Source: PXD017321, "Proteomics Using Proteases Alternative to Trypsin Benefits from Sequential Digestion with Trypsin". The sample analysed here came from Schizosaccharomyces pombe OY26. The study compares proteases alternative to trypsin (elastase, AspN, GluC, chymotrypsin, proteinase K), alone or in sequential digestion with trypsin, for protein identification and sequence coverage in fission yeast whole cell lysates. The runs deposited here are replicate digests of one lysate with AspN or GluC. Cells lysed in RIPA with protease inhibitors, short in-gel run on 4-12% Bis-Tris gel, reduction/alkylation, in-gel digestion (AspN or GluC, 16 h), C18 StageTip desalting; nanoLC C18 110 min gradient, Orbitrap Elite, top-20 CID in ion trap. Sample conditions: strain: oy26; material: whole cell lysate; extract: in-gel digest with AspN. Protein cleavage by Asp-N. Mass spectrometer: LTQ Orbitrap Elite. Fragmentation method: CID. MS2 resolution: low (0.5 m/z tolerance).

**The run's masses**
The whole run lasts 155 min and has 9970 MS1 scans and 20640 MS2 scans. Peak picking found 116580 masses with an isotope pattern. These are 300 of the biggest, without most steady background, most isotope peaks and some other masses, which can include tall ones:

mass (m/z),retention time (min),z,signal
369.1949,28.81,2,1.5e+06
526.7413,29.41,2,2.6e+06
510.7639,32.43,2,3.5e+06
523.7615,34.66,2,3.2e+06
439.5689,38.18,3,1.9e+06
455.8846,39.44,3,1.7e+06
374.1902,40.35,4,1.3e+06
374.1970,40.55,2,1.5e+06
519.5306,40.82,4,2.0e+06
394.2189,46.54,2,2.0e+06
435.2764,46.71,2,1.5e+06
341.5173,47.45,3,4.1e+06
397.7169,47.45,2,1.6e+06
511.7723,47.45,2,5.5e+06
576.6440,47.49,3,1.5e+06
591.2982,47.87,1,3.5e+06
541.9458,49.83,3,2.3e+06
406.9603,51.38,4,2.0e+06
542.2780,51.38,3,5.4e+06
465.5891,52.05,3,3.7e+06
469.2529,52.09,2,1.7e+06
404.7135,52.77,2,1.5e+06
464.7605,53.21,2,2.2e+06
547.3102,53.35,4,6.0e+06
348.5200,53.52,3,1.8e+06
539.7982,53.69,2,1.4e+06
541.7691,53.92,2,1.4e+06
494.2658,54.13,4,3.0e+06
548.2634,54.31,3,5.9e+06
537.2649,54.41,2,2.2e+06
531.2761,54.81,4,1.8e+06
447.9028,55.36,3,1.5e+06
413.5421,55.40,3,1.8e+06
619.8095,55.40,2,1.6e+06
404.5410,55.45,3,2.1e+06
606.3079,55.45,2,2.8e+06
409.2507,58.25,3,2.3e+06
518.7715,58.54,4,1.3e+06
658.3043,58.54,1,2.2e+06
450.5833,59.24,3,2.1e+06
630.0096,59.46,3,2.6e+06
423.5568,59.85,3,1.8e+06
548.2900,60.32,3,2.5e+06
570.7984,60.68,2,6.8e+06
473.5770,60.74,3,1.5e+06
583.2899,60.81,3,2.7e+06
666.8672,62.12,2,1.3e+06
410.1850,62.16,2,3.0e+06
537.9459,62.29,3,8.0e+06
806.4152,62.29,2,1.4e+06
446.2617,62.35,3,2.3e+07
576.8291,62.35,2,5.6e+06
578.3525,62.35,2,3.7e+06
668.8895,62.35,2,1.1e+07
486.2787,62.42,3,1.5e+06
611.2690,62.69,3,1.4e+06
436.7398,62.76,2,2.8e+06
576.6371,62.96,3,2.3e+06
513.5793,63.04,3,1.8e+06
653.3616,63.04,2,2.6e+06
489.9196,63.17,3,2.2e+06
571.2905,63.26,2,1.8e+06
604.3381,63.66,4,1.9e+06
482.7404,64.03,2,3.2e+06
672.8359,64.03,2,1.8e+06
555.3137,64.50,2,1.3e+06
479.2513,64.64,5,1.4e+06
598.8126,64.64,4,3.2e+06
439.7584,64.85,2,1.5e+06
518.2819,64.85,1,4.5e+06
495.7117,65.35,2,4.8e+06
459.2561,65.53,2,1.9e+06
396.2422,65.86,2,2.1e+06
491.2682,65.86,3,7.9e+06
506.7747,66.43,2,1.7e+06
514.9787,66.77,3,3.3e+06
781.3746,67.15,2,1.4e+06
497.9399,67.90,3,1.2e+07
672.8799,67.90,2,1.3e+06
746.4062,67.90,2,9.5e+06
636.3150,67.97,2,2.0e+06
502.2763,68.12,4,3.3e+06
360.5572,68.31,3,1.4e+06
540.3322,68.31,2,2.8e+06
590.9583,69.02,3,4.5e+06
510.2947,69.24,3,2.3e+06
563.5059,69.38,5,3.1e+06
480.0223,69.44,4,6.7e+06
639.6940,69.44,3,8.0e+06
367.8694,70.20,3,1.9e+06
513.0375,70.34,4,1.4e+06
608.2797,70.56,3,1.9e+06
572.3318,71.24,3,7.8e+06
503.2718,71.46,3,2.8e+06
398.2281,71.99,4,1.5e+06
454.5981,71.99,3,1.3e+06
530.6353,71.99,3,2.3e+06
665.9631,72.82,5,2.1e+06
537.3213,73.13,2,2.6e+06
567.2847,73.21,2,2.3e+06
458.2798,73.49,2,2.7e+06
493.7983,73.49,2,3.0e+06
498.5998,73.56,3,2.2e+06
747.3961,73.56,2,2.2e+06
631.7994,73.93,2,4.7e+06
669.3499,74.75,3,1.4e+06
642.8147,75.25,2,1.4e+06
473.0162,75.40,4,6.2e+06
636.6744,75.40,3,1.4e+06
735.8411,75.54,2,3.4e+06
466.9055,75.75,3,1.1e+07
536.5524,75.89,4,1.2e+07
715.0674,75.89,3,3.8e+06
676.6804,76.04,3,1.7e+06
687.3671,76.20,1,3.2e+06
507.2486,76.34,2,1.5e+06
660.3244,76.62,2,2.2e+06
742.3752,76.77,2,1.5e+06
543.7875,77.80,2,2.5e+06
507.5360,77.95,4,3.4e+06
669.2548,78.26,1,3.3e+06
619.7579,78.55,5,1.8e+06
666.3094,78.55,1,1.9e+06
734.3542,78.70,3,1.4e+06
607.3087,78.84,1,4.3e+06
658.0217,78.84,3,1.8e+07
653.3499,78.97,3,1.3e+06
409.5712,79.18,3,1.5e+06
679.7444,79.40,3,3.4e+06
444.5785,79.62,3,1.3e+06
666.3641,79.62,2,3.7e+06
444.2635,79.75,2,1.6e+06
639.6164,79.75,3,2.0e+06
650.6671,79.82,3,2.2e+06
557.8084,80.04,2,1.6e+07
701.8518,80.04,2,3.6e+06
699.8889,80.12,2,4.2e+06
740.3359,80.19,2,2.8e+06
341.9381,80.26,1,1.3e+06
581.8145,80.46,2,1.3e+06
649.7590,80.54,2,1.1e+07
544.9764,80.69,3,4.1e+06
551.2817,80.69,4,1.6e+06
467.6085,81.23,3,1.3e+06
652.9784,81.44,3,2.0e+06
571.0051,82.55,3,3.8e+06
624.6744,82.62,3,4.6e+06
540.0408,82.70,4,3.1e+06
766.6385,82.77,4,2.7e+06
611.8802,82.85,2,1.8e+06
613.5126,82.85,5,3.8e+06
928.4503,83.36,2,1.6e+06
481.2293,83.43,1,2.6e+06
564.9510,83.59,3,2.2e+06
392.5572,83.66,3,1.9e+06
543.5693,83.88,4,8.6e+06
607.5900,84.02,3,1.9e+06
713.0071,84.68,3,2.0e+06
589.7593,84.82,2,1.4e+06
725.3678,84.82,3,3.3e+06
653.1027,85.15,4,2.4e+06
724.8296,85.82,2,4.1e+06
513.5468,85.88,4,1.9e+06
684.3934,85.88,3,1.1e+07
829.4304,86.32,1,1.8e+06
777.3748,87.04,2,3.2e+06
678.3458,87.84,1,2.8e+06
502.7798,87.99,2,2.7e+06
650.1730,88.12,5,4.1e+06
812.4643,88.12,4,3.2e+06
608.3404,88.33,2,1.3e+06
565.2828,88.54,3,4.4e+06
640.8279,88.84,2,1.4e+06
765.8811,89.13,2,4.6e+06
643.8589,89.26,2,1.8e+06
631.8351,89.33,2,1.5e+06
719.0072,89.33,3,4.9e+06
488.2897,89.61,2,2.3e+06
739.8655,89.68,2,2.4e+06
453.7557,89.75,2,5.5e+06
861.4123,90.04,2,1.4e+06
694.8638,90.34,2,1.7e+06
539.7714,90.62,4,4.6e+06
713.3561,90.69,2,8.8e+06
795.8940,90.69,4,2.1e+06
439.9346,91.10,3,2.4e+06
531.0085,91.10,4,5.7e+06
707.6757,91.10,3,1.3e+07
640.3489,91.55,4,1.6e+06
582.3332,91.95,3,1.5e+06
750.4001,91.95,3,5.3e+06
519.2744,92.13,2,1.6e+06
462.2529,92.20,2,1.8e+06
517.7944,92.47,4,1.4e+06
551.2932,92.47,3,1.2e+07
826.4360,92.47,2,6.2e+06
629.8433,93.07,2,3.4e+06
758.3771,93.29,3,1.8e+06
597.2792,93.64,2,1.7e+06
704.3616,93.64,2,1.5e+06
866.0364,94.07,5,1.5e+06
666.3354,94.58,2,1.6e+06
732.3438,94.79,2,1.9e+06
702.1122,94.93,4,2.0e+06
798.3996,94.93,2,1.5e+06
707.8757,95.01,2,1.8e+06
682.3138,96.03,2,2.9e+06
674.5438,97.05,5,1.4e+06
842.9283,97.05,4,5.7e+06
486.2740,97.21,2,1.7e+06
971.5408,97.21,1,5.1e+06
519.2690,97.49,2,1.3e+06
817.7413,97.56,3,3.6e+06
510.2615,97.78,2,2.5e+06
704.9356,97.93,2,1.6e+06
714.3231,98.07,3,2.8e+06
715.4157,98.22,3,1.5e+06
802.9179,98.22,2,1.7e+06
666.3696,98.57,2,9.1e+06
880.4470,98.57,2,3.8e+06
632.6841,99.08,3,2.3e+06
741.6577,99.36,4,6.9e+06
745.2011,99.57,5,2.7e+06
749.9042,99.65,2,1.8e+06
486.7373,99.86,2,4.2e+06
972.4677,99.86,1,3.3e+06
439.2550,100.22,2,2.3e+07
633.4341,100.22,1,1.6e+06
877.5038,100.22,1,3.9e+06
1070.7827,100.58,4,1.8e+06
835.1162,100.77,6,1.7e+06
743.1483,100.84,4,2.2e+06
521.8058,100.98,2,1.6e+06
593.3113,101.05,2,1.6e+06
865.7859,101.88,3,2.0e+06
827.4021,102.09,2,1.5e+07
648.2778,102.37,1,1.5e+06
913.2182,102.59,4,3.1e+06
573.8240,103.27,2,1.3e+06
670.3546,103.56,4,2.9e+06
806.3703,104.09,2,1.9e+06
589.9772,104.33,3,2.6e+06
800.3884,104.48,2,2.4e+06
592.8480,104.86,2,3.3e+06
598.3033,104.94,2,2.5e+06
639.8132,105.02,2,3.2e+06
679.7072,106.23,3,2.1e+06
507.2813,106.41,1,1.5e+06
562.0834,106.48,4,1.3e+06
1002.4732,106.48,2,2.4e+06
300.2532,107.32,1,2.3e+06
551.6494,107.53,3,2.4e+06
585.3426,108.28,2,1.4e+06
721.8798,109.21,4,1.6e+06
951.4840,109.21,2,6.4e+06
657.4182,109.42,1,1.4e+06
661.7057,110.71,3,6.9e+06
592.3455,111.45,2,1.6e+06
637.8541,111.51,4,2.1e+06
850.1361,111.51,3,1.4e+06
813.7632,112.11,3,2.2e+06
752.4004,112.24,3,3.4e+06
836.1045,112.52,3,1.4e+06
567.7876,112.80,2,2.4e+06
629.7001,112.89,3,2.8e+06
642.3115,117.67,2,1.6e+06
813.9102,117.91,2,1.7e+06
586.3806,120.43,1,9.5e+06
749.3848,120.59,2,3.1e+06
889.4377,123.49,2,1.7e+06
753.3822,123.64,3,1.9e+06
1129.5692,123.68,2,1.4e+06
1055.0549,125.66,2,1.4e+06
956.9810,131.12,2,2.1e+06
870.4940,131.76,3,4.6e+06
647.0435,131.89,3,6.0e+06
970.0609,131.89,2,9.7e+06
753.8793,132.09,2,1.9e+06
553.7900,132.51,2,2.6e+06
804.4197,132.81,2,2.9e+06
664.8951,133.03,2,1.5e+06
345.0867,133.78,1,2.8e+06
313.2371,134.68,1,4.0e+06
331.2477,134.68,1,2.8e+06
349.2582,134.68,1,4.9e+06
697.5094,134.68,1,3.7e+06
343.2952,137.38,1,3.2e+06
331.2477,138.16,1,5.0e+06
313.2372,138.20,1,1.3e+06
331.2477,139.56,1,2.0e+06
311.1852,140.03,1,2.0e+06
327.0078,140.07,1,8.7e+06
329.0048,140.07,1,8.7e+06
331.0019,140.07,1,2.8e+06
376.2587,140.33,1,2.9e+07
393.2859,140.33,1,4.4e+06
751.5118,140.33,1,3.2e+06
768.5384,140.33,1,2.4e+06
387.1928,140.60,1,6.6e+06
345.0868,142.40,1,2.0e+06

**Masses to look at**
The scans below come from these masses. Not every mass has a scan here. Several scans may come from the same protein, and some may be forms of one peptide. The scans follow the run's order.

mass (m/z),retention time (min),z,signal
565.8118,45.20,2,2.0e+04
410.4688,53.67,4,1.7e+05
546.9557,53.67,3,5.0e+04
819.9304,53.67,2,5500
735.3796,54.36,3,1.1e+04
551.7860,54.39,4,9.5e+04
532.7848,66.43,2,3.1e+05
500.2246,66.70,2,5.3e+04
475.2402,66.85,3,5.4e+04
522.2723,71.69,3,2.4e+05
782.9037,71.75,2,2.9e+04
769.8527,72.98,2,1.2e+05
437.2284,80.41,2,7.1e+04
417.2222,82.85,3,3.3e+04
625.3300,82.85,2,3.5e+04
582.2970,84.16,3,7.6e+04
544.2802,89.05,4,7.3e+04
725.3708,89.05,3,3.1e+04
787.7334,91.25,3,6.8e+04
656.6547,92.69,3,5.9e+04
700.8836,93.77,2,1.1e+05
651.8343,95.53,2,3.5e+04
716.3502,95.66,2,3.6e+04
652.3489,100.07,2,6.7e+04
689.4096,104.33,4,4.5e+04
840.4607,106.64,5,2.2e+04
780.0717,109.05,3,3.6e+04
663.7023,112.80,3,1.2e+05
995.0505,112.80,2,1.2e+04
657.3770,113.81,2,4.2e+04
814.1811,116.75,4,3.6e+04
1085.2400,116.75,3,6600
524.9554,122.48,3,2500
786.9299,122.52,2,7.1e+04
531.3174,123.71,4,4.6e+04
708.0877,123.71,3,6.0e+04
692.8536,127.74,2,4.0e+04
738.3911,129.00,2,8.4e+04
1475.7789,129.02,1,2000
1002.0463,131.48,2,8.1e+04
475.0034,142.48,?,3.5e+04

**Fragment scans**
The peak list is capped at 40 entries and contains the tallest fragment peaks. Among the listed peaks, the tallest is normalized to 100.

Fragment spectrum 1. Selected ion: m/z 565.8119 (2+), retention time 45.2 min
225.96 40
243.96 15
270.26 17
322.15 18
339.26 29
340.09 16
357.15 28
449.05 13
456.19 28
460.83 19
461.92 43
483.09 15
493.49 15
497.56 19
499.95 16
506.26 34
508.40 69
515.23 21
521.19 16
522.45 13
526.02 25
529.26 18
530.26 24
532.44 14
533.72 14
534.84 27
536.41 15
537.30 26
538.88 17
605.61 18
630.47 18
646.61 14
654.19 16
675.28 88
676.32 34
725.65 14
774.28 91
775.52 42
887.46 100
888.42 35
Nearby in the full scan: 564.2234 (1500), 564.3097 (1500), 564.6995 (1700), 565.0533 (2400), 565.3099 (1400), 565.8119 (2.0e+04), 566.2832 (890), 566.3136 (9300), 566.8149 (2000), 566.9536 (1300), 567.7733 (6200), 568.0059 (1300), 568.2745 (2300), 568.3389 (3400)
Proposed peptide: DKLVLRGDNT [firm]
Source protein: Pentafunctional AROM polypeptide (aro1, Q9P7R0)
Interpreted peaks: 243.96 is b2; 357.15 is b3; 456.19 is b4; 506.26 is b9++; 508.40 is y9++; 675.28 is y6; 676.32 is y6 13C; 774.28 is y7; 887.46 is y8; 888.42 is y8 13C

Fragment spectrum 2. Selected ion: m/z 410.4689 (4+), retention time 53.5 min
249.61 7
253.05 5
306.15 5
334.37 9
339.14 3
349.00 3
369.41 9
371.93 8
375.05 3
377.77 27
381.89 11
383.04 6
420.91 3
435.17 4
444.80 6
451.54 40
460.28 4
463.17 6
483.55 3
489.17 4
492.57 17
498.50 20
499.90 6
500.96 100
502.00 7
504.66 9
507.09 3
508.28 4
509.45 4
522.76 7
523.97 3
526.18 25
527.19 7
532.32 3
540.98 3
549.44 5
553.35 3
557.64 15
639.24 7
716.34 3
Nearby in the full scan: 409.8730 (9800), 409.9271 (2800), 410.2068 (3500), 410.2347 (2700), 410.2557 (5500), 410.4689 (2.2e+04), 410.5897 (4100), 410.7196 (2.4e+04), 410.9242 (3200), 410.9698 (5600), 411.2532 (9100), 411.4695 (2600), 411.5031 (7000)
Proposed peptide: DHC(cam)IIVGKYLRHQ [firm]
Source protein: rRNA 2'-O-methyltransferase fibrillarin (fib1, P35551)
Interpreted peaks: 253.05 is b2; 334.37 is y8+++; 369.41 is b6++; 371.93 is y9+++; 451.54 is y7++; 498.50 is b12+++; 500.96 is y8++; 526.18 is b4; 527.19 is b4 13C; 553.35 is y4; 557.64 is y9++; 639.24 is b5; 716.34 is y5

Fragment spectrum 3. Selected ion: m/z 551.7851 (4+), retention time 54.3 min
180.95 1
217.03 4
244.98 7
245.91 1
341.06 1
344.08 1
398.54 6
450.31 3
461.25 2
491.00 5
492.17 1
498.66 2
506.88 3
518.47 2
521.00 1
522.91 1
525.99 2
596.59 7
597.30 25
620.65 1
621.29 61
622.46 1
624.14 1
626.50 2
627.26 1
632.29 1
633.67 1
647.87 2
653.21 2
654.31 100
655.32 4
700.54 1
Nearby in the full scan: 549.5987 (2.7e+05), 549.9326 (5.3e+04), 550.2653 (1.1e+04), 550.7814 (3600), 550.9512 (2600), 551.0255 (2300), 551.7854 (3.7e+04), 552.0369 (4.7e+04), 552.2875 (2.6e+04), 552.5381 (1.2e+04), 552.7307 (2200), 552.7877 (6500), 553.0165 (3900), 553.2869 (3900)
Proposed peptide: DEVARPAC(cam)IPDSVKTRRAY [good]
Source protein: Probable nucleolar GTP-binding protein 1 (nog1, O94659)
Interpreted peaks: 217.03 is a2; 244.98 is b2; 398.54 is y10+++; 450.31 is b8++; 491.00 is y8++; 506.88 is b9++; 597.30 is y10++ or y15+++; 621.29 is y16+++; 654.31 is y17+++

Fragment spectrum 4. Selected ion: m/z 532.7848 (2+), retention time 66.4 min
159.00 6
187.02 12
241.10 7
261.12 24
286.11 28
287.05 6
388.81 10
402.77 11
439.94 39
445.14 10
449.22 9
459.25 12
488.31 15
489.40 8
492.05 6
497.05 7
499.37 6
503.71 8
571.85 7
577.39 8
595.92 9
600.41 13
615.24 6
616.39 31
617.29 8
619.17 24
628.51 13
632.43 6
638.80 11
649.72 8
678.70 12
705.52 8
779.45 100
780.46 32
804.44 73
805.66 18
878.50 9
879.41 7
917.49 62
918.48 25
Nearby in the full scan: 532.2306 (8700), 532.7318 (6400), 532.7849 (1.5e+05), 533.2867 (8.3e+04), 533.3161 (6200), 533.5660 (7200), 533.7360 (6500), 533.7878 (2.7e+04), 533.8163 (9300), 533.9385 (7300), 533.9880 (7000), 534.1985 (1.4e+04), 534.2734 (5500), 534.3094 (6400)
Proposed peptide: DAVYQKVIE [firm]
Source protein: Pentafunctional AROM polypeptide (aro1, Q9P7R0)
Interpreted peaks: 159.00 is a2; 187.02 is b2; 261.12 is y2; 286.11 is b3; 402.77 is b7++; 439.94 is y7++; 449.22 is b4; 459.25 is b8++; 488.31 is y4; 577.39 is b5; 616.39 is y5; 617.29 is y5 13C; 705.52 is b6; 779.45 is y6; 780.46 is y6 13C; 804.44 is b7; 878.50 is y7; 917.49 is b8; 918.48 is b8 13C

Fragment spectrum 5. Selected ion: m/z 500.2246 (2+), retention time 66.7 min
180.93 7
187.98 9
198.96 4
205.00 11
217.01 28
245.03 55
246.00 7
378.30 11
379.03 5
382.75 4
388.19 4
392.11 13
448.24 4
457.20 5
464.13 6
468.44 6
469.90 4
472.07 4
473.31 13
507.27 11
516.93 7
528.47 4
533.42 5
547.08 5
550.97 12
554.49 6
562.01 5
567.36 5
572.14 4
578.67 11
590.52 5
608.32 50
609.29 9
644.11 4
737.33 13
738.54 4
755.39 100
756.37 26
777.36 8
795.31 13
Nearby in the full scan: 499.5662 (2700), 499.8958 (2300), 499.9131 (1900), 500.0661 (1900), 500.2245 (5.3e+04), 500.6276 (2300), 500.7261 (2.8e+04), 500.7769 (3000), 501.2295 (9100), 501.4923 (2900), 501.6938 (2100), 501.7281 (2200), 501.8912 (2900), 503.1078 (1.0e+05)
Proposed peptide: DEFTKSSW [firm]
Source protein: Pentafunctional AROM polypeptide (aro1, Q9P7R0)
Interpreted peaks: 205.00 is y1; 217.01 is a2; 245.03 is b2; 378.30 is y6++; 379.03 is y3; 392.11 is b3; 507.27 is y4; 608.32 is y5; 609.29 is y5 13C; 737.33 is y6-H2O; 755.39 is y6; 756.37 is y6 13C; 777.36 is b7-H2O; 795.31 is b7

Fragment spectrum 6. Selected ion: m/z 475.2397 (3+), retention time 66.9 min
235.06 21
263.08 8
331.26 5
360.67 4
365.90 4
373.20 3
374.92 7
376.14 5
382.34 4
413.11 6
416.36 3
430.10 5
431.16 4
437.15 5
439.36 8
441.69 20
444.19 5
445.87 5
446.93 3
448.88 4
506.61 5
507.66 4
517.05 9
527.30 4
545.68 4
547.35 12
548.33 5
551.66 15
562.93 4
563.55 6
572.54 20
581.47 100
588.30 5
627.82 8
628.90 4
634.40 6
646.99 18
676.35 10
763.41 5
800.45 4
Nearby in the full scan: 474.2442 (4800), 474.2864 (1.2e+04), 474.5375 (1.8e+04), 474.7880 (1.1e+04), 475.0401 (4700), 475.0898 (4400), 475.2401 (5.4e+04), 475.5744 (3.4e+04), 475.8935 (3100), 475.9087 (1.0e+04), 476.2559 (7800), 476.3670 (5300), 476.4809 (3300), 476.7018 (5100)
Proposed peptide: DFERLSESKAEL [firm]
Source protein: Small COPII coat GTPase sar1 (sar1, Q01475)
Interpreted peaks: 235.06 is a2; 263.08 is b2; 374.92 is b6++; 517.05 is y9++; 547.35 is y5; 572.54 is y10-H2O++; 581.47 is y10++; 646.99 is b11++; 676.35 is y6; 763.41 is y7

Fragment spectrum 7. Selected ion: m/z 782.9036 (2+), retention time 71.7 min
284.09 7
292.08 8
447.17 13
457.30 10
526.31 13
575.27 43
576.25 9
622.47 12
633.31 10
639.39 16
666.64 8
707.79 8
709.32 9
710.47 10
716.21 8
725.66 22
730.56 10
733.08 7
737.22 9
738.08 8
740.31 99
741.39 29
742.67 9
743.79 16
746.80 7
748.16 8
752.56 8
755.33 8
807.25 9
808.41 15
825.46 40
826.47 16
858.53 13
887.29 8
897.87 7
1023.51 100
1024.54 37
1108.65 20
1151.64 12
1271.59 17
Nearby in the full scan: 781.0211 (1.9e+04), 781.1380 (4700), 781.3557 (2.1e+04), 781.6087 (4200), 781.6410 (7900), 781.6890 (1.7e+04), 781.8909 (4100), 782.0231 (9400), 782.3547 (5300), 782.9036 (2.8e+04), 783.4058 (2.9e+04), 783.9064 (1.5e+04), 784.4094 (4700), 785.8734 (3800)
Proposed peptide: DALNKPSVPGEYKF [firm]
Source protein: Pentafunctional AROM polypeptide (aro1, Q9P7R0)
Interpreted peaks: 457.30 is y3; 622.47 is b6-NH3; 633.31 is y11++; 639.39 is b6; 709.32 is b7-NH3; 725.66 is y13++; 740.31 is y6; 741.39 is y6 13C; 808.41 is b8-NH3; 825.46 is b8; 826.47 is b8 13C; 1023.51 is y9; 1024.54 is y9 13C; 1108.65 is b11; 1151.64 is y10; 1271.59 is b12

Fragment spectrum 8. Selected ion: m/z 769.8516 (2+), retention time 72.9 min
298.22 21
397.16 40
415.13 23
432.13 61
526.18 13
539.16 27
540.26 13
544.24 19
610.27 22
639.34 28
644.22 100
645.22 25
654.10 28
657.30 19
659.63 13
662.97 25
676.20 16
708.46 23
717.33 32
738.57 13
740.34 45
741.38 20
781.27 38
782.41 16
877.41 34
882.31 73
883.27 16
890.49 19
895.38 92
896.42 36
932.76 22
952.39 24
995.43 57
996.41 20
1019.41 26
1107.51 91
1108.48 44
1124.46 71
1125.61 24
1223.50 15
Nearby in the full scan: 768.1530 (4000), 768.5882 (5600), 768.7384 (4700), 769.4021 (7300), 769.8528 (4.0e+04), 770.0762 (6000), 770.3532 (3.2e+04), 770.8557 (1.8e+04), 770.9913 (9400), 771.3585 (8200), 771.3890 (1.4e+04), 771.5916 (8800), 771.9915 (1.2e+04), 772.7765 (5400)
Proposed peptide: DVTVELTHPDPNDS [firm]
Source protein: Elongation factor Tu, mitochondrial (tuf1, Q9Y700)
Interpreted peaks: 298.22 is b3-H2O; 397.16 is b4-H2O; 415.13 is b4; 432.13 is y4; 526.18 is b5-H2O; 544.24 is b5; 639.34 is b6-H2O; 644.22 is y6; 645.22 is y6 13C; 657.30 is b6; 662.97 is y12++; 717.33 is b13++; 740.34 is b7-H2O; 741.38 is b7-H2O 13C; 781.27 is y7; 782.41 is y7 13C; 877.41 is b8-H2O; 882.31 is y8; 883.27 is y8 13C; 895.38 is b8; 896.42 is b8 13C; 995.43 is y9; 996.41 is y9 13C; 1107.51 is b10; 1108.48 is b10 13C; 1124.46 is y10; 1125.61 is y10 13C; 1223.50 is y11

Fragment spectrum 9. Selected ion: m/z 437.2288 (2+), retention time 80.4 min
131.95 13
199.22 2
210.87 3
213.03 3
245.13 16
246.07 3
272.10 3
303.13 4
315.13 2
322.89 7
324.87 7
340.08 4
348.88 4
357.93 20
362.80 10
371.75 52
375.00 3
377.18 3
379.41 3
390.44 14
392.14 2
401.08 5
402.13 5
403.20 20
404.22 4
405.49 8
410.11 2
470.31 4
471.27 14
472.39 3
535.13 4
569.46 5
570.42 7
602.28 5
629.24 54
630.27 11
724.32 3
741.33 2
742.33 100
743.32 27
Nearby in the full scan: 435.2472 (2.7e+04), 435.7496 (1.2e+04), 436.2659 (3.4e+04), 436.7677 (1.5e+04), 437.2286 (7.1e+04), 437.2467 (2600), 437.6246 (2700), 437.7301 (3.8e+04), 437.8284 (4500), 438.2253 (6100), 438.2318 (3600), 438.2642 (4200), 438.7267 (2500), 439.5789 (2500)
Proposed peptide: DRMPELL [firm]
Source protein: Probable nucleolar GTP-binding protein 1 (nog1, O94659)
Interpreted peaks: 131.95 is y1; 245.13 is y2; 272.10 is b2; 362.80 is b6-H2O++; 371.75 is b6++; 403.20 is b3; 404.22 is b3 13C; 471.27 is y4; 472.39 is y4 13C; 602.28 is y5; 629.24 is b5; 630.27 is b5 13C; 724.32 is b6-H2O; 741.33 is y6-NH3; 742.33 is b6; 743.32 is b6 13C

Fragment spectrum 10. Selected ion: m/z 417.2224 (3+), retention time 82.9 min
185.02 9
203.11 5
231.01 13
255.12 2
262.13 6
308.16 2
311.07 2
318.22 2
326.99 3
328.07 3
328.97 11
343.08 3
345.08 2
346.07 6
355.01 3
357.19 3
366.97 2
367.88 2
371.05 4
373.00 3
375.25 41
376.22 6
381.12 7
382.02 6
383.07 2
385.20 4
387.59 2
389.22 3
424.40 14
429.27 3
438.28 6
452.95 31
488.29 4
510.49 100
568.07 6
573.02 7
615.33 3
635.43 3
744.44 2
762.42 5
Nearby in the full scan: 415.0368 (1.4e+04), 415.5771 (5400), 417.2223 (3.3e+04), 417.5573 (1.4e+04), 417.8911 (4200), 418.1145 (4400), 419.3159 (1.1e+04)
Proposed peptide: DDDIRFILSR [firm]
Source protein: Pentafunctional AROM polypeptide (aro1, Q9P7R0)
Interpreted peaks: 203.11 is a2; 231.01 is b2; 262.13 is y2; 308.16 is b5++; 328.97 is b3-NH3; 346.07 is b3; 357.19 is y3-H2O; 375.25 is y3; 376.22 is y3 13C; 438.28 is b7++; 452.95 is y7++; 488.29 is y4; 510.49 is y8++; 615.33 is b5; 635.43 is y5; 762.42 is b6

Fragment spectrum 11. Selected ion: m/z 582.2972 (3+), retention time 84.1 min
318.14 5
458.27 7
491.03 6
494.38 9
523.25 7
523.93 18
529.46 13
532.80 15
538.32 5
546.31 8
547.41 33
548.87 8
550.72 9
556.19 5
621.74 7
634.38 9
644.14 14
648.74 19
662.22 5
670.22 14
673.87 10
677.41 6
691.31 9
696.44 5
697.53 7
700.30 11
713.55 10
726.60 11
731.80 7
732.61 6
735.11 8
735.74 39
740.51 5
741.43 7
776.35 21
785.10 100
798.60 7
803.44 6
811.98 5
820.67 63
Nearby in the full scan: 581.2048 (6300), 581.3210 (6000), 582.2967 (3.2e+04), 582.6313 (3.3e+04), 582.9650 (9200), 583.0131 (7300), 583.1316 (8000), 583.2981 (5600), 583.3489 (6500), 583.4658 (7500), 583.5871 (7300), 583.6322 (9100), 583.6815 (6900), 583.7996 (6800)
Proposed peptide: DMAYKPLHTPLMAVAS [good]
Source protein: Pentafunctional AROM polypeptide (aro1, Q9P7R0)
Interpreted peaks: 318.14 is b3; 523.93 is b14+++; 529.46 is b9++; 547.41 is b15+++; 634.38 is b11++; 700.30 is b12++; 726.60 is b13-H2O++; 735.74 is b13++; 785.10 is b14++; 820.67 is b15++

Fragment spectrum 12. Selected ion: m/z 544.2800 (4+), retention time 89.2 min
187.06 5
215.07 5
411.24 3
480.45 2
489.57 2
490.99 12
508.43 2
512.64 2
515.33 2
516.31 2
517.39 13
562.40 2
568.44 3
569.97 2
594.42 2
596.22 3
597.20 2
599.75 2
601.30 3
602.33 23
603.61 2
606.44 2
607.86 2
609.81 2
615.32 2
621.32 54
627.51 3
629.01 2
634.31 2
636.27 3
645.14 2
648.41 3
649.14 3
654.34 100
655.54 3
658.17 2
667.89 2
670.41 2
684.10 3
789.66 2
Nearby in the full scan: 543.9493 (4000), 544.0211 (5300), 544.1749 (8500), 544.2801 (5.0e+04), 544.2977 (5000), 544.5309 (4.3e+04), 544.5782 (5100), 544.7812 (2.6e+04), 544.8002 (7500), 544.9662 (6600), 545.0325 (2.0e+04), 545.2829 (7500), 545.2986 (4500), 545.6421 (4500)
Proposed peptide: DVVGPEGLVYAVEFSHRSGR [good]
Source protein: rRNA 2'-O-methyltransferase fibrillarin (fib1, P35551)
Interpreted peaks: 187.06 is a2; 602.33 is y16+++; 621.32 is y17+++; 636.27 is b7-H2O; 654.34 is b7; 789.66 is y14++

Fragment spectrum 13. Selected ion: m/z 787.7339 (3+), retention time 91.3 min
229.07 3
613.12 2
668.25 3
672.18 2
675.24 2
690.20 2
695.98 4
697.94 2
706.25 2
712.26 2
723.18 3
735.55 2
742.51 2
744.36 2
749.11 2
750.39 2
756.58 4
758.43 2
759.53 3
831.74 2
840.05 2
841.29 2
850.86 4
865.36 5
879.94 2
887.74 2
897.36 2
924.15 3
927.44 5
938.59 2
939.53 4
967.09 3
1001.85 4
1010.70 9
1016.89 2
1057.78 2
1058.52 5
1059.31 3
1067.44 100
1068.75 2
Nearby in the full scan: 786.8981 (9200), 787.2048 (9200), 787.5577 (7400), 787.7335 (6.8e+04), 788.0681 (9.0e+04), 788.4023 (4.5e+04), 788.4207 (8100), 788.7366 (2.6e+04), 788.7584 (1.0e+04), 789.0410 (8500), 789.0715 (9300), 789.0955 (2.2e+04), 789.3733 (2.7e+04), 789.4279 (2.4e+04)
Proposed peptide: DALRANGC(cam)EINYLEKQGSLPL [good]
Source protein: Pentafunctional AROM polypeptide (aro1, Q9P7R0)
Interpreted peaks: 229.07 is y2; 938.59 is b16++; 967.09 is b17++; 1010.70 is b18++; 1067.44 is b19++

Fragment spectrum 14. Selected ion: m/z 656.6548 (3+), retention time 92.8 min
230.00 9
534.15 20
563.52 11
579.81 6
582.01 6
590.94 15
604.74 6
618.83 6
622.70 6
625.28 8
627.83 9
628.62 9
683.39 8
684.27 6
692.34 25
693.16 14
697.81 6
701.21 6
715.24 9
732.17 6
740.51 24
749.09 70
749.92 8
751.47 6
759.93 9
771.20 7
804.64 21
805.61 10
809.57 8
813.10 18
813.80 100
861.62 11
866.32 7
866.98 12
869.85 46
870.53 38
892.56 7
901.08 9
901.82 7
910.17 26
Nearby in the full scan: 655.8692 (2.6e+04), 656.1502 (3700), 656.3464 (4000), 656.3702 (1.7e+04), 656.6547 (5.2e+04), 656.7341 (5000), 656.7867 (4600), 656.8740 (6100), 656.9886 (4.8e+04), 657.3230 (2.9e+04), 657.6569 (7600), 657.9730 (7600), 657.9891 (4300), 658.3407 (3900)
Proposed peptide: DNLELEEFRTRITNSM [firm]
Source protein: Pentafunctional AROM polypeptide (aro1, Q9P7R0)
Interpreted peaks: 230.00 is b2; 563.52 is y9++; 627.83 is y10++; 683.39 is y11-H2O++; 692.34 is y11++; 749.09 is y12++; 809.57 is b13++; 813.80 is y13++; 866.32 is b14++; 869.85 is y14++; 901.08 is b15-H2O++; 910.17 is b15++

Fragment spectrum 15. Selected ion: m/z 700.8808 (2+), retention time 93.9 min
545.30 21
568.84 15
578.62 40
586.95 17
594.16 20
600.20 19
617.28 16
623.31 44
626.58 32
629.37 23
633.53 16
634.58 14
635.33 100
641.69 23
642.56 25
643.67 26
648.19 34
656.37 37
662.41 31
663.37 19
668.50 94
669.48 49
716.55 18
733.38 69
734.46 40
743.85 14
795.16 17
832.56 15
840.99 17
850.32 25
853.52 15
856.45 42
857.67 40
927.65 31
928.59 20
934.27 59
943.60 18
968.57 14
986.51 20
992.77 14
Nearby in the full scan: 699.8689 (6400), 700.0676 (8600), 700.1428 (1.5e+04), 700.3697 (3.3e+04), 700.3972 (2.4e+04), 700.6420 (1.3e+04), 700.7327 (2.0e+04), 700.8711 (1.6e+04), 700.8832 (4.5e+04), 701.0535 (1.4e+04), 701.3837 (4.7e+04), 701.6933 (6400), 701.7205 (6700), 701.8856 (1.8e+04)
Proposed peptide: DVIKLVGMANNLN [firm]
Source protein: Pentafunctional AROM polypeptide (aro1, Q9P7R0)
Interpreted peaks: 545.30 is y5; 668.50 is b6; 669.48 is b6 13C; 733.38 is y7; 734.46 is y7 13C; 832.56 is y8; 856.45 is b8; 927.65 is b9; 928.59 is b9 13C

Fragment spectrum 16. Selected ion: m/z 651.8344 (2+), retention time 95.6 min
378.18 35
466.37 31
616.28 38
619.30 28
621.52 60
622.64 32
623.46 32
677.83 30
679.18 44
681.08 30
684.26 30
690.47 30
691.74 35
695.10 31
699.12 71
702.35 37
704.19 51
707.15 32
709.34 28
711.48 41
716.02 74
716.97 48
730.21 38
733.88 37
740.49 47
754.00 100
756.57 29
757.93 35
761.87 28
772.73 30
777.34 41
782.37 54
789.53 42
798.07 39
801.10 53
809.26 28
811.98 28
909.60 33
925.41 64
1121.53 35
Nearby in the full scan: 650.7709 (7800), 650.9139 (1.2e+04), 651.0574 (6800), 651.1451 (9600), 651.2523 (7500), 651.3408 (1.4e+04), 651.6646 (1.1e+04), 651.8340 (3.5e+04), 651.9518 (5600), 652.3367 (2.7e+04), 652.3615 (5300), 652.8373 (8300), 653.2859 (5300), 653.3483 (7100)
Proposed peptide: DIEYYKIPVY [good]
Source protein: Septin homolog spn3 (spn3, P48008)
Interpreted peaks: 378.18 is y3; 619.30 is y5; 684.26 is b5; 782.37 is y6; 925.41 is b7; 1121.53 is b9

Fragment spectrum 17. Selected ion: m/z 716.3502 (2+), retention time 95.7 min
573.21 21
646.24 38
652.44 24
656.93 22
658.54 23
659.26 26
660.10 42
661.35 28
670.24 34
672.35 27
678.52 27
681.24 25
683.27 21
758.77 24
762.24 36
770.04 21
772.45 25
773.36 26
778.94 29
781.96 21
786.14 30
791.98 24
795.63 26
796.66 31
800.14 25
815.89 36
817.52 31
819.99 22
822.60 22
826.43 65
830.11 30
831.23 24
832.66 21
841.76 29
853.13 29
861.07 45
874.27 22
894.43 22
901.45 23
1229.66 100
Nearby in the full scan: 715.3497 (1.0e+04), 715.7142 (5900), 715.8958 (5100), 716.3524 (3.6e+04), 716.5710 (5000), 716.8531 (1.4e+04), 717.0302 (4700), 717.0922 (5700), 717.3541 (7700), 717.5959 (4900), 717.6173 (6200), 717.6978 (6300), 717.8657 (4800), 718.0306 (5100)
Proposed peptide: DELQSSLQSAGLPS [good]
Source protein: Probable nucleolar GTP-binding protein 1 (nog1, O94659)
Interpreted peaks: 573.21 is b5; 659.26 is y7; 660.10 is b6; 772.45 is y8; 773.36 is b7; 901.45 is b8; 1229.66 is b12

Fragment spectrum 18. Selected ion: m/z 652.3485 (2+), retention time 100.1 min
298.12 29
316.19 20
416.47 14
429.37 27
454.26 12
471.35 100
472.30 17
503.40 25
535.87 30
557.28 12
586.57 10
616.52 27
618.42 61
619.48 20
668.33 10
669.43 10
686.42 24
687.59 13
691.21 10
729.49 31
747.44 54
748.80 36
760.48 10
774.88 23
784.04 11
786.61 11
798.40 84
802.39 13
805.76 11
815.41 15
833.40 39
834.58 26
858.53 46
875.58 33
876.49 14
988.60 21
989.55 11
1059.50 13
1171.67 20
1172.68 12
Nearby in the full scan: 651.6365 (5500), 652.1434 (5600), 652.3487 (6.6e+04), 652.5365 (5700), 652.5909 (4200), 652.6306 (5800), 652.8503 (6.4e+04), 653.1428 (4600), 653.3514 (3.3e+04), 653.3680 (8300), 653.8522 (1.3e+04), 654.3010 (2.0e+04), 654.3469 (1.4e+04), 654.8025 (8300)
Proposed peptide: DSILQEFPKLN [firm]
Source protein: Probable nucleolar GTP-binding protein 1 (nog1, O94659)
Interpreted peaks: 298.12 is b3-H2O; 316.19 is b3; 429.37 is b4; 454.26 is y4-NH3; 471.35 is y4; 472.30 is y4 13C; 557.28 is b5; 618.42 is y5; 619.48 is y5 13C; 668.33 is b6-H2O; 686.42 is b6; 687.59 is b6 13C; 747.44 is y6; 815.41 is b7-H2O; 833.40 is b7; 834.58 is b7 13C; 858.53 is y7-NH3; 875.58 is y7; 876.49 is y7 13C; 988.60 is y8; 989.55 is y8 13C; 1171.67 is b10; 1172.68 is b10 13C

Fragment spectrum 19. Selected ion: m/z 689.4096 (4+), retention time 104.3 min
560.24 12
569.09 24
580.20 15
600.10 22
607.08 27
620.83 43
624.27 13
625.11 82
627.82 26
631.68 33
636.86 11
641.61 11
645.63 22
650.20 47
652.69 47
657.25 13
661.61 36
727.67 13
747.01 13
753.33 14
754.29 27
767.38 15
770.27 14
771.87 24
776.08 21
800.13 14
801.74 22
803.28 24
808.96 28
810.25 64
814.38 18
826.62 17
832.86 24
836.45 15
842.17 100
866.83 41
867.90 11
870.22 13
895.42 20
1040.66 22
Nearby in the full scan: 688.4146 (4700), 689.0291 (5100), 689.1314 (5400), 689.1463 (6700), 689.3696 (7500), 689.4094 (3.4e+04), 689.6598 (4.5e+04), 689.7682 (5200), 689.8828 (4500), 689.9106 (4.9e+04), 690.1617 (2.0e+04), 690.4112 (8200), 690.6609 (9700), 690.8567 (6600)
Proposed peptide: DSIKPLLQKIILSSIRTKC(cam)EVVTL [good]
Source protein: Pentafunctional AROM polypeptide (aro1, Q9P7R0)
Interpreted peaks: 560.24 is y5; 569.09 is b10++; 620.83 is y16+++; 753.33 is y13++; 767.38 is b7; 810.25 is y14++; 866.83 is y15++; 895.42 is b8

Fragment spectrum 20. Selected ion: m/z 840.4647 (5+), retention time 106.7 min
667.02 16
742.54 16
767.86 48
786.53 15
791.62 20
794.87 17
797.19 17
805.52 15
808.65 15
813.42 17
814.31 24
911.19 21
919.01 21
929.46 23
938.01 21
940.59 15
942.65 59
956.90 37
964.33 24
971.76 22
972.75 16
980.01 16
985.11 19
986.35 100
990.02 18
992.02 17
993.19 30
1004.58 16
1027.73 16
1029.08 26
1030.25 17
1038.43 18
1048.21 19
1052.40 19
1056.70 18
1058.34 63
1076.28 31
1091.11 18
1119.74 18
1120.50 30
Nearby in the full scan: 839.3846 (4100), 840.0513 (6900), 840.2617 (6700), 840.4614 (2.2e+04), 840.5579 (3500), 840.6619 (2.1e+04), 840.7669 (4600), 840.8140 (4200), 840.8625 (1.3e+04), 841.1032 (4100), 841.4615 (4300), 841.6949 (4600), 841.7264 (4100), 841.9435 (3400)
Proposed peptide: no peptide assigned

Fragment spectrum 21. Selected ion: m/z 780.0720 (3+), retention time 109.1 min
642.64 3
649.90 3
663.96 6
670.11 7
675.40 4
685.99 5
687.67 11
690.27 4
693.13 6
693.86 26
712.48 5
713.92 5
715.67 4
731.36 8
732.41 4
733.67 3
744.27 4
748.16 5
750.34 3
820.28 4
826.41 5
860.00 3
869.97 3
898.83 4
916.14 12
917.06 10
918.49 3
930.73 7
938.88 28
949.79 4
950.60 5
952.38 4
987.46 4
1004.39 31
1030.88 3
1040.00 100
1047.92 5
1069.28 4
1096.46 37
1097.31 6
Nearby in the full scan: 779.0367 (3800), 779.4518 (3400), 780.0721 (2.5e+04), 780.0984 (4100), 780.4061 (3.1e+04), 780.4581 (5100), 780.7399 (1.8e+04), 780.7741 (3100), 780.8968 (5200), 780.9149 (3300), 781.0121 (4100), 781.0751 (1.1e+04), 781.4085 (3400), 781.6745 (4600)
Proposed peptide: DSYITLPERKTDVPFLMAIE [good]
Source protein: Elongation factor Tu, mitochondrial (tuf1, Q9Y700)
Interpreted peaks: 731.36 is b19+++; 820.28 is y7; 938.88 is b16++; 1004.39 is b17++; 1040.00 is b18++; 1096.46 is b19++

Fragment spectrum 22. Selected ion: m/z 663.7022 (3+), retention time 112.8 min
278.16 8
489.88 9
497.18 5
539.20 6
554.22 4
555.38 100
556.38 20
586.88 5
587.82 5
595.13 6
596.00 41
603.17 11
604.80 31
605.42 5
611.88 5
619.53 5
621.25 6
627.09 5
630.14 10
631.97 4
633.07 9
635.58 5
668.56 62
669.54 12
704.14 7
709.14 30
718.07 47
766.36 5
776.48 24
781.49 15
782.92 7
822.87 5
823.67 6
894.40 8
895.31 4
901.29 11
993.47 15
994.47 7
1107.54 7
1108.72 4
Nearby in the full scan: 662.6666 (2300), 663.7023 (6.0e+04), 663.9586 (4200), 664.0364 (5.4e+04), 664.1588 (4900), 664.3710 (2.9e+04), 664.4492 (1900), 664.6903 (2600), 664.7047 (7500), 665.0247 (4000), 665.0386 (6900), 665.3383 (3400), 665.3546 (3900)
Proposed peptide: DEARFFGAVNTIIPIRIG [firm]
Source protein: Pentafunctional AROM polypeptide (aro1, Q9P7R0)
Interpreted peaks: 278.16 is y5++; 489.88 is y9-H2O++; 497.18 is b9++; 554.22 is b10++; 555.38 is y5; 556.38 is y5 13C; 596.00 is b11-H2O++; 604.80 is b11++; 668.56 is y6; 669.54 is y6 13C; 709.14 is b13-H2O++; 718.07 is b13++; 781.49 is y7; 822.87 is b15++; 894.40 is b8; 895.31 is b8 13C; 901.29 is b16++; 993.47 is b9; 994.47 is b9 13C; 1107.54 is b10; 1108.72 is b10 13C

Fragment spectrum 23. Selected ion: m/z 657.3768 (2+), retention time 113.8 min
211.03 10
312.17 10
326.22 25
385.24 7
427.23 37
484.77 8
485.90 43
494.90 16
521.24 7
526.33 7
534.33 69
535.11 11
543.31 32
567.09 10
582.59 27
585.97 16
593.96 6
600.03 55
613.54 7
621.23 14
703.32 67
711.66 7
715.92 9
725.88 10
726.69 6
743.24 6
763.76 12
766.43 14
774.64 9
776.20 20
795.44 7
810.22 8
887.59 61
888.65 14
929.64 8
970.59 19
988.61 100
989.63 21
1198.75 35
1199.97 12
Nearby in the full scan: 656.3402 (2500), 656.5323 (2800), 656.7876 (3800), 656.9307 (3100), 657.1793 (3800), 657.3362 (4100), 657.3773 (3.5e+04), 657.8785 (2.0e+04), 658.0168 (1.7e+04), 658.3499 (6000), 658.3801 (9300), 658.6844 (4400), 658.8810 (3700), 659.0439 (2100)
Proposed peptide: (ac)-ATAVFKNITPIP [firm]
Source protein: Probable nucleolar GTP-binding protein 1 (nog1, O94659)
Interpreted peaks: 326.22 is y3; 385.24 is b4; 427.23 is y4; 494.90 is b9++; 543.31 is b10++; 600.03 is b11++; 887.59 is b8; 888.65 is b8 13C; 929.64 is y8; 970.59 is b9-H2O; 988.61 is b9; 989.63 is b9 13C; 1198.75 is b11

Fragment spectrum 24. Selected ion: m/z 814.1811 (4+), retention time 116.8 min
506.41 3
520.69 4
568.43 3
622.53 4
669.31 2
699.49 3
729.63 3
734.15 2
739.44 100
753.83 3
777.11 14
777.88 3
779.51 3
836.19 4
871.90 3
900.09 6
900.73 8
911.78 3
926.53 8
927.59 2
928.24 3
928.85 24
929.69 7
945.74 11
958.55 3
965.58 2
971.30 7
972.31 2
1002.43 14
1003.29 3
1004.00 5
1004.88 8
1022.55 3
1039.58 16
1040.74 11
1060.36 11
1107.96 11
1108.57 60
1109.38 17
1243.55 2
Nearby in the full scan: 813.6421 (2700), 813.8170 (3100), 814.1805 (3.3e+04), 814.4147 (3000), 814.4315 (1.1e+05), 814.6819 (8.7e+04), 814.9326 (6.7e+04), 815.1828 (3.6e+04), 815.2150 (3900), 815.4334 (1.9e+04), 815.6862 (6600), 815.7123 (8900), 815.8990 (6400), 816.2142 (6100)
Proposed peptide: DEVQKVLNLPDFGGANVTIPYKLSVMKFM [good]
Source protein: Pentafunctional AROM polypeptide (aro1, Q9P7R0)
Interpreted peaks: 699.49 is b6; 739.44 is y20+++; 777.11 is y21+++; 836.19 is y14++; 900.09 is y16++; 926.53 is b8; 927.59 is b8 13C; 928.85 is y17++; 965.58 is y8-H2O; 1002.43 is y18++; 1022.55 is b9-NH3; 1039.58 is b9; 1040.74 is b9 13C; 1107.96 is y20++; 1243.55 is y10

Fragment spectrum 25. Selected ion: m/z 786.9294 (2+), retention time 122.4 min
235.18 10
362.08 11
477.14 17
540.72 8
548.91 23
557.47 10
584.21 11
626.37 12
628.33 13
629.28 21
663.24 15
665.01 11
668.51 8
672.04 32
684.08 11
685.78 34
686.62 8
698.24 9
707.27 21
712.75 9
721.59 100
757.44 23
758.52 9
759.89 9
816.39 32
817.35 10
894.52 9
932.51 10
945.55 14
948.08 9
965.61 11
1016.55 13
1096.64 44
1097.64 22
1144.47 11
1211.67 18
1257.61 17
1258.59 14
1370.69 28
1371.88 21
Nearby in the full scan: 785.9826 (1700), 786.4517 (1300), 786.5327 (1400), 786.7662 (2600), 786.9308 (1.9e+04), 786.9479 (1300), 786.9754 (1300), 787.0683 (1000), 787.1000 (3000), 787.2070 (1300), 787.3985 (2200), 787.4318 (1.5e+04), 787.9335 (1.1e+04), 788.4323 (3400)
Proposed peptide: DFVDPEIEAKLLAL [firm]
Source protein: Probable nucleolar GTP-binding protein 1 (nog1, O94659)
Interpreted peaks: 235.18 is a2; 362.08 is b3; 477.14 is b4; 548.91 is y10++; 557.47 is y5; 628.33 is y6; 629.28 is b11++; 685.78 is b12++; 721.59 is b13++; 757.44 is y7; 758.52 is y7 13C; 816.39 is b7; 817.35 is b7 13C; 945.55 is b8; 1016.55 is b9; 1096.64 is y10; 1097.64 is y10 13C; 1144.47 is b10; 1211.67 is y11; 1257.61 is b11; 1258.59 is b11 13C; 1370.69 is b12; 1371.88 is b12 13C

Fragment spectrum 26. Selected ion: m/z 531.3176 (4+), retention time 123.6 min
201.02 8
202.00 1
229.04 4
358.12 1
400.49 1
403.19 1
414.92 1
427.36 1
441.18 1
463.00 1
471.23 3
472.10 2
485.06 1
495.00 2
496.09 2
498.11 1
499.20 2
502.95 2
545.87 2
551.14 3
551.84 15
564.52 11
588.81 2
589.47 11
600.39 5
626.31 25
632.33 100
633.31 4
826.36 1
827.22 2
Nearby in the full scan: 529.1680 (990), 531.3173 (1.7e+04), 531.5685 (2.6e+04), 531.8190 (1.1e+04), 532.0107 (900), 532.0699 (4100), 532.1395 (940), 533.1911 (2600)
Proposed peptide: DIELPEKVASVIKALLANKA [good]
Source protein: Pentafunctional AROM polypeptide (aro1, Q9P7R0)
Interpreted peaks: 201.02 is a2 or y2-NH3; 229.04 is b2; 471.23 is b4; 551.84 is y16+++; 564.52 is y11++; 589.47 is y17+++; 626.31 is y18-H2O+++; 632.33 is y18+++

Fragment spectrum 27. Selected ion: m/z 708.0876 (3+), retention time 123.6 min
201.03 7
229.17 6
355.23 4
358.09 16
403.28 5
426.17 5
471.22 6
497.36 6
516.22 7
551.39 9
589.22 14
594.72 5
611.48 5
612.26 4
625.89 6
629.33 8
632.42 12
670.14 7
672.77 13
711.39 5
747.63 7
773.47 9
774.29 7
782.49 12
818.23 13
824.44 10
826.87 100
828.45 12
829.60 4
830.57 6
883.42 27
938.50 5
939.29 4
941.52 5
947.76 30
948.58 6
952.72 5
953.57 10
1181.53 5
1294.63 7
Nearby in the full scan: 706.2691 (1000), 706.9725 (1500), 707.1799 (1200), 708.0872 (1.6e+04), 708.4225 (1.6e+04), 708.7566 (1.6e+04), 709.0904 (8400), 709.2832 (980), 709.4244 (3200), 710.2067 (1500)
Same neutral mass as scan 26, at another charge and at about the same time. The peaks in common include that scan's b2, b4, y16+++, y17+++ and y18+++.
Proposed peptide: DIELPEKVASVIKALLANKA [good]
Source protein: Pentafunctional AROM polypeptide (aro1, Q9P7R0)
Interpreted peaks: 229.17 is b2; 358.09 is b3; 403.28 is y4; 471.22 is b4; 516.22 is y5; 551.39 is y16+++; 589.22 is y17+++; 629.33 is y6; 632.42 is y18+++; 747.63 is b14++; 818.23 is y16-NH3++; 826.87 is y16++; 828.45 is y8; 829.60 is y8 13C; 883.42 is y17++; 938.50 is y18-H2O++; 941.52 is y9; 947.76 is y18++; 1181.53 is b11; 1294.63 is b12

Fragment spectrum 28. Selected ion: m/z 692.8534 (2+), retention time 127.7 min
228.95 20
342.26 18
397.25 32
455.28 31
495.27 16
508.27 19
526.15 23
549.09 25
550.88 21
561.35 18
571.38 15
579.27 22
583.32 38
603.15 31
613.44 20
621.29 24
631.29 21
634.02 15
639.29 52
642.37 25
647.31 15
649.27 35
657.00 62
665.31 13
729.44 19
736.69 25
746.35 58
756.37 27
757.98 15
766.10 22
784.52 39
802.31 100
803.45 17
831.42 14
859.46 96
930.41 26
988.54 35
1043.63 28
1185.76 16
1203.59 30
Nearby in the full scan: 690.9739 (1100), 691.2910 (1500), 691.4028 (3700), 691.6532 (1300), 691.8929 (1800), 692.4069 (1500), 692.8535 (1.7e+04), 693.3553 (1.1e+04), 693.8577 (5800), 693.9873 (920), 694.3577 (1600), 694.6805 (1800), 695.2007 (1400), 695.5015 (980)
Proposed peptide: DIILQYIESQY [firm]
Source protein: Septin homolog spn3 (spn3, P48008)
Interpreted peaks: 342.26 is b3; 397.25 is y3; 455.28 is b4; 508.27 is y4-H2O; 526.15 is y4; 583.32 is b5; 621.29 is y5-H2O; 639.29 is y5; 729.44 is b6-NH3; 746.35 is b6; 802.31 is y6; 803.45 is y6 13C; 859.46 is b7; 930.41 is y7; 988.54 is b8; 1043.63 is y8; 1203.59 is b10

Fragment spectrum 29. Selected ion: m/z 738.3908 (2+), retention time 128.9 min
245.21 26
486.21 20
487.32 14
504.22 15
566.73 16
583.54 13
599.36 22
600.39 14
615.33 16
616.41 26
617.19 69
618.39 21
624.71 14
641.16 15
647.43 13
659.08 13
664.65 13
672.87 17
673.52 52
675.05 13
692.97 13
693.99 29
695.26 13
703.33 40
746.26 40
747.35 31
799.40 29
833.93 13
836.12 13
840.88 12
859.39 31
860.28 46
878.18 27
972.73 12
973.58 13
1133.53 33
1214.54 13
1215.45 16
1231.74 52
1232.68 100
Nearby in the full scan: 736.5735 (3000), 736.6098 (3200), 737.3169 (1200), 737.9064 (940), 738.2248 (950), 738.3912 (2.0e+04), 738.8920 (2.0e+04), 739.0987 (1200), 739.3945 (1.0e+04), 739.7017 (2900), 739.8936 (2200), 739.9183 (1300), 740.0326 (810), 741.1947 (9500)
Proposed peptide: DFQLLENNSAVLL [good]
Source protein: Pentafunctional AROM polypeptide (aro1, Q9P7R0)
Interpreted peaks: 245.21 is y2; 486.21 is b4-H2O; 504.22 is b4; 599.36 is b5-H2O or y6-NH3; 616.41 is y6; 617.19 is b5; 746.26 is b6; 859.39 is y8; 860.28 is b7; 972.73 is y9; 1214.54 is b11-NH3; 1231.74 is b11

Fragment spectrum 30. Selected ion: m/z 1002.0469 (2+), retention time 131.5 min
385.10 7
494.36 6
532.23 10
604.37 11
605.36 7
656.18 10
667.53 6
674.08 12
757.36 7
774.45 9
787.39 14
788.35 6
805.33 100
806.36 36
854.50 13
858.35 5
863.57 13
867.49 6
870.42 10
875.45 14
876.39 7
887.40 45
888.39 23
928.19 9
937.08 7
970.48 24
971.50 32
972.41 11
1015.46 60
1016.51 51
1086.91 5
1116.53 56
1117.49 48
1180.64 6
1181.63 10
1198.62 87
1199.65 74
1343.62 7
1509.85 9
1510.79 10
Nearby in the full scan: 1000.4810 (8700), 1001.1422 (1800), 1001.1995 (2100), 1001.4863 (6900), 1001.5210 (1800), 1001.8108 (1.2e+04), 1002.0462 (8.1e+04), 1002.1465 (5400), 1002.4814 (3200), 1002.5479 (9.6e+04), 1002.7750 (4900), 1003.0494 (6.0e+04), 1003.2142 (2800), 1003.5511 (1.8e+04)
Compared with scan 23, this peptide measures about 689.34 Da heavier. Shared peaks include that scan's b4, b8 and b11. Moved by the same mass: scan 23's y3 to 1015.46 (y9 here), y4 to 1116.53 (y10 here).
Proposed peptide: (ac)-ATAVFKNITPIPDVNTFL [good]
Source protein: Probable nucleolar GTP-binding protein 1 (nog1, O94659)
Interpreted peaks: 385.10 is b4; 494.36 is y4; 532.23 is b5; 757.36 is b7-NH3; 774.45 is b7; 787.39 is y7-H2O; 805.33 is y7; 806.36 is y7 13C; 870.42 is b8-NH3; 887.40 is b8; 888.39 is b8 13C; 970.48 is b9-H2O; 971.50 is b9-NH3; 972.41 is b9-NH3 13C; 1015.46 is y9; 1116.53 is y10; 1117.49 is y10 13C; 1180.64 is b11-H2O; 1181.63 is b11-NH3; 1198.62 is b11; 1199.65 is b11 13C; 1343.62 is y12; 1509.85 is b14; 1510.79 is b14 13C

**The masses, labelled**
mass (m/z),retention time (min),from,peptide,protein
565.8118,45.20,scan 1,DKLVLRGDNT,aro1
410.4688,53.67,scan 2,DHC(cam)IIVGKYLRHQ,fib1
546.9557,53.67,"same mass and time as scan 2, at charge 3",DHC(cam)IIVGKYLRHQ,fib1
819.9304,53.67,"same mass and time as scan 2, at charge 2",DHC(cam)IIVGKYLRHQ,fib1
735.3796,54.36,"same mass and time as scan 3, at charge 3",DEVARPAC(cam)IPDSVKTRRAY,nog1
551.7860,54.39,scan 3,DEVARPAC(cam)IPDSVKTRRAY,nog1
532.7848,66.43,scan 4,DAVYQKVIE,aro1
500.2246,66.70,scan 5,DEFTKSSW,aro1
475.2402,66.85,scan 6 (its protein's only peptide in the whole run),DFERLSESKAEL,sar1 (rests on one peptide)
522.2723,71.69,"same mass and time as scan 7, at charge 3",DALNKPSVPGEYKF,aro1
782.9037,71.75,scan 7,DALNKPSVPGEYKF,aro1
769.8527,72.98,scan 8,DVTVELTHPDPNDS,tuf1
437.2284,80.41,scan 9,DRMPELL,nog1
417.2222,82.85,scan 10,DDDIRFILSR,aro1
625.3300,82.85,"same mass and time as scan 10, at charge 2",DDDIRFILSR,aro1
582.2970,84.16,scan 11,DMAYKPLHTPLMAVAS,aro1
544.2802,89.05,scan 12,DVVGPEGLVYAVEFSHRSGR,fib1
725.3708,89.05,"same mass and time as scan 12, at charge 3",DVVGPEGLVYAVEFSHRSGR,fib1
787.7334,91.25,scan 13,DALRANGC(cam)EINYLEKQGSLPL,aro1
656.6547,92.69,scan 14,DNLELEEFRTRITNSM,aro1
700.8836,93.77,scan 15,DVIKLVGMANNLN,aro1
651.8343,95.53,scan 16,DIEYYKIPVY,spn3
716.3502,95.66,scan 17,DELQSSLQSAGLPS,nog1
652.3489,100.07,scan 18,DSILQEFPKLN,nog1
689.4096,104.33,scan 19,DSIKPLLQKIILSSIRTKC(cam)EVVTL,aro1
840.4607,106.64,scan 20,not assigned,-
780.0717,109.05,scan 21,DSYITLPERKTDVPFLMAIE,tuf1
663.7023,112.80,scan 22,DEARFFGAVNTIIPIRIG,aro1
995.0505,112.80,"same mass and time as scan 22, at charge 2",DEARFFGAVNTIIPIRIG,aro1
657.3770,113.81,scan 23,(ac)-ATAVFKNITPIP,nog1
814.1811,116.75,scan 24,DEVQKVLNLPDFGGANVTIPYKLSVMKFM,aro1
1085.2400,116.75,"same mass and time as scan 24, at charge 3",DEVQKVLNLPDFGGANVTIPYKLSVMKFM,aro1
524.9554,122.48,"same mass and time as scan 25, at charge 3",DFVDPEIEAKLLAL,nog1
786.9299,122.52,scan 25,DFVDPEIEAKLLAL,nog1
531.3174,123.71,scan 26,DIELPEKVASVIKALLANKA,aro1
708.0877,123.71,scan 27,DIELPEKVASVIKALLANKA,aro1
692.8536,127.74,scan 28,DIILQYIESQY,spn3
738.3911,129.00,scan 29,DFQLLENNSAVLL,aro1
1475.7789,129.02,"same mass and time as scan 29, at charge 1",DFQLLENNSAVLL,aro1
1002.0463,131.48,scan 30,(ac)-ATAVFKNITPIPDVNTFL,nog1
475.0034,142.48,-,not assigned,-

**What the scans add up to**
- Scans 1, 4, 5, 7, 10, 11, 13, 14, 15, 19, 22, 24, 26, 27 and 29: 14 peptides of Pentafunctional AROM polypeptide (aro1, Q9P7R0). These scans cover residues 206-256, 384-393, 398-405, 528-548, 1208-1236, 1334-1362, 1367-1394, 1492-1511, 1518-1533 and 1565-1573 of its 1573 residues.
- Scans 2 and 12: 2 peptides of rRNA 2'-O-methyltransferase fibrillarin (fib1, P35551). These scans cover residues 167-186 and 293-305 of its 305 residues.
- Scans 3, 9, 17, 18, 23, 25 and 30: 7 peptides of Probable nucleolar GTP-binding protein 1 (nog1, O94659). These scans cover residues 2-19, 63-73, 370-388, 430-436, 443-456 and 522-535 of its 642 residues.
- Scans 8 and 21: 2 peptides of Elongation factor Tu, mitochondrial (tuf1, Q9Y700). These scans cover residues 239-258 and 379-392 of its 439 residues.
- Scans 16 and 28: 2 peptides of Septin homolog spn3 (spn3, P48008). These scans cover residues 94-104 and 181-190 of its 373 residues.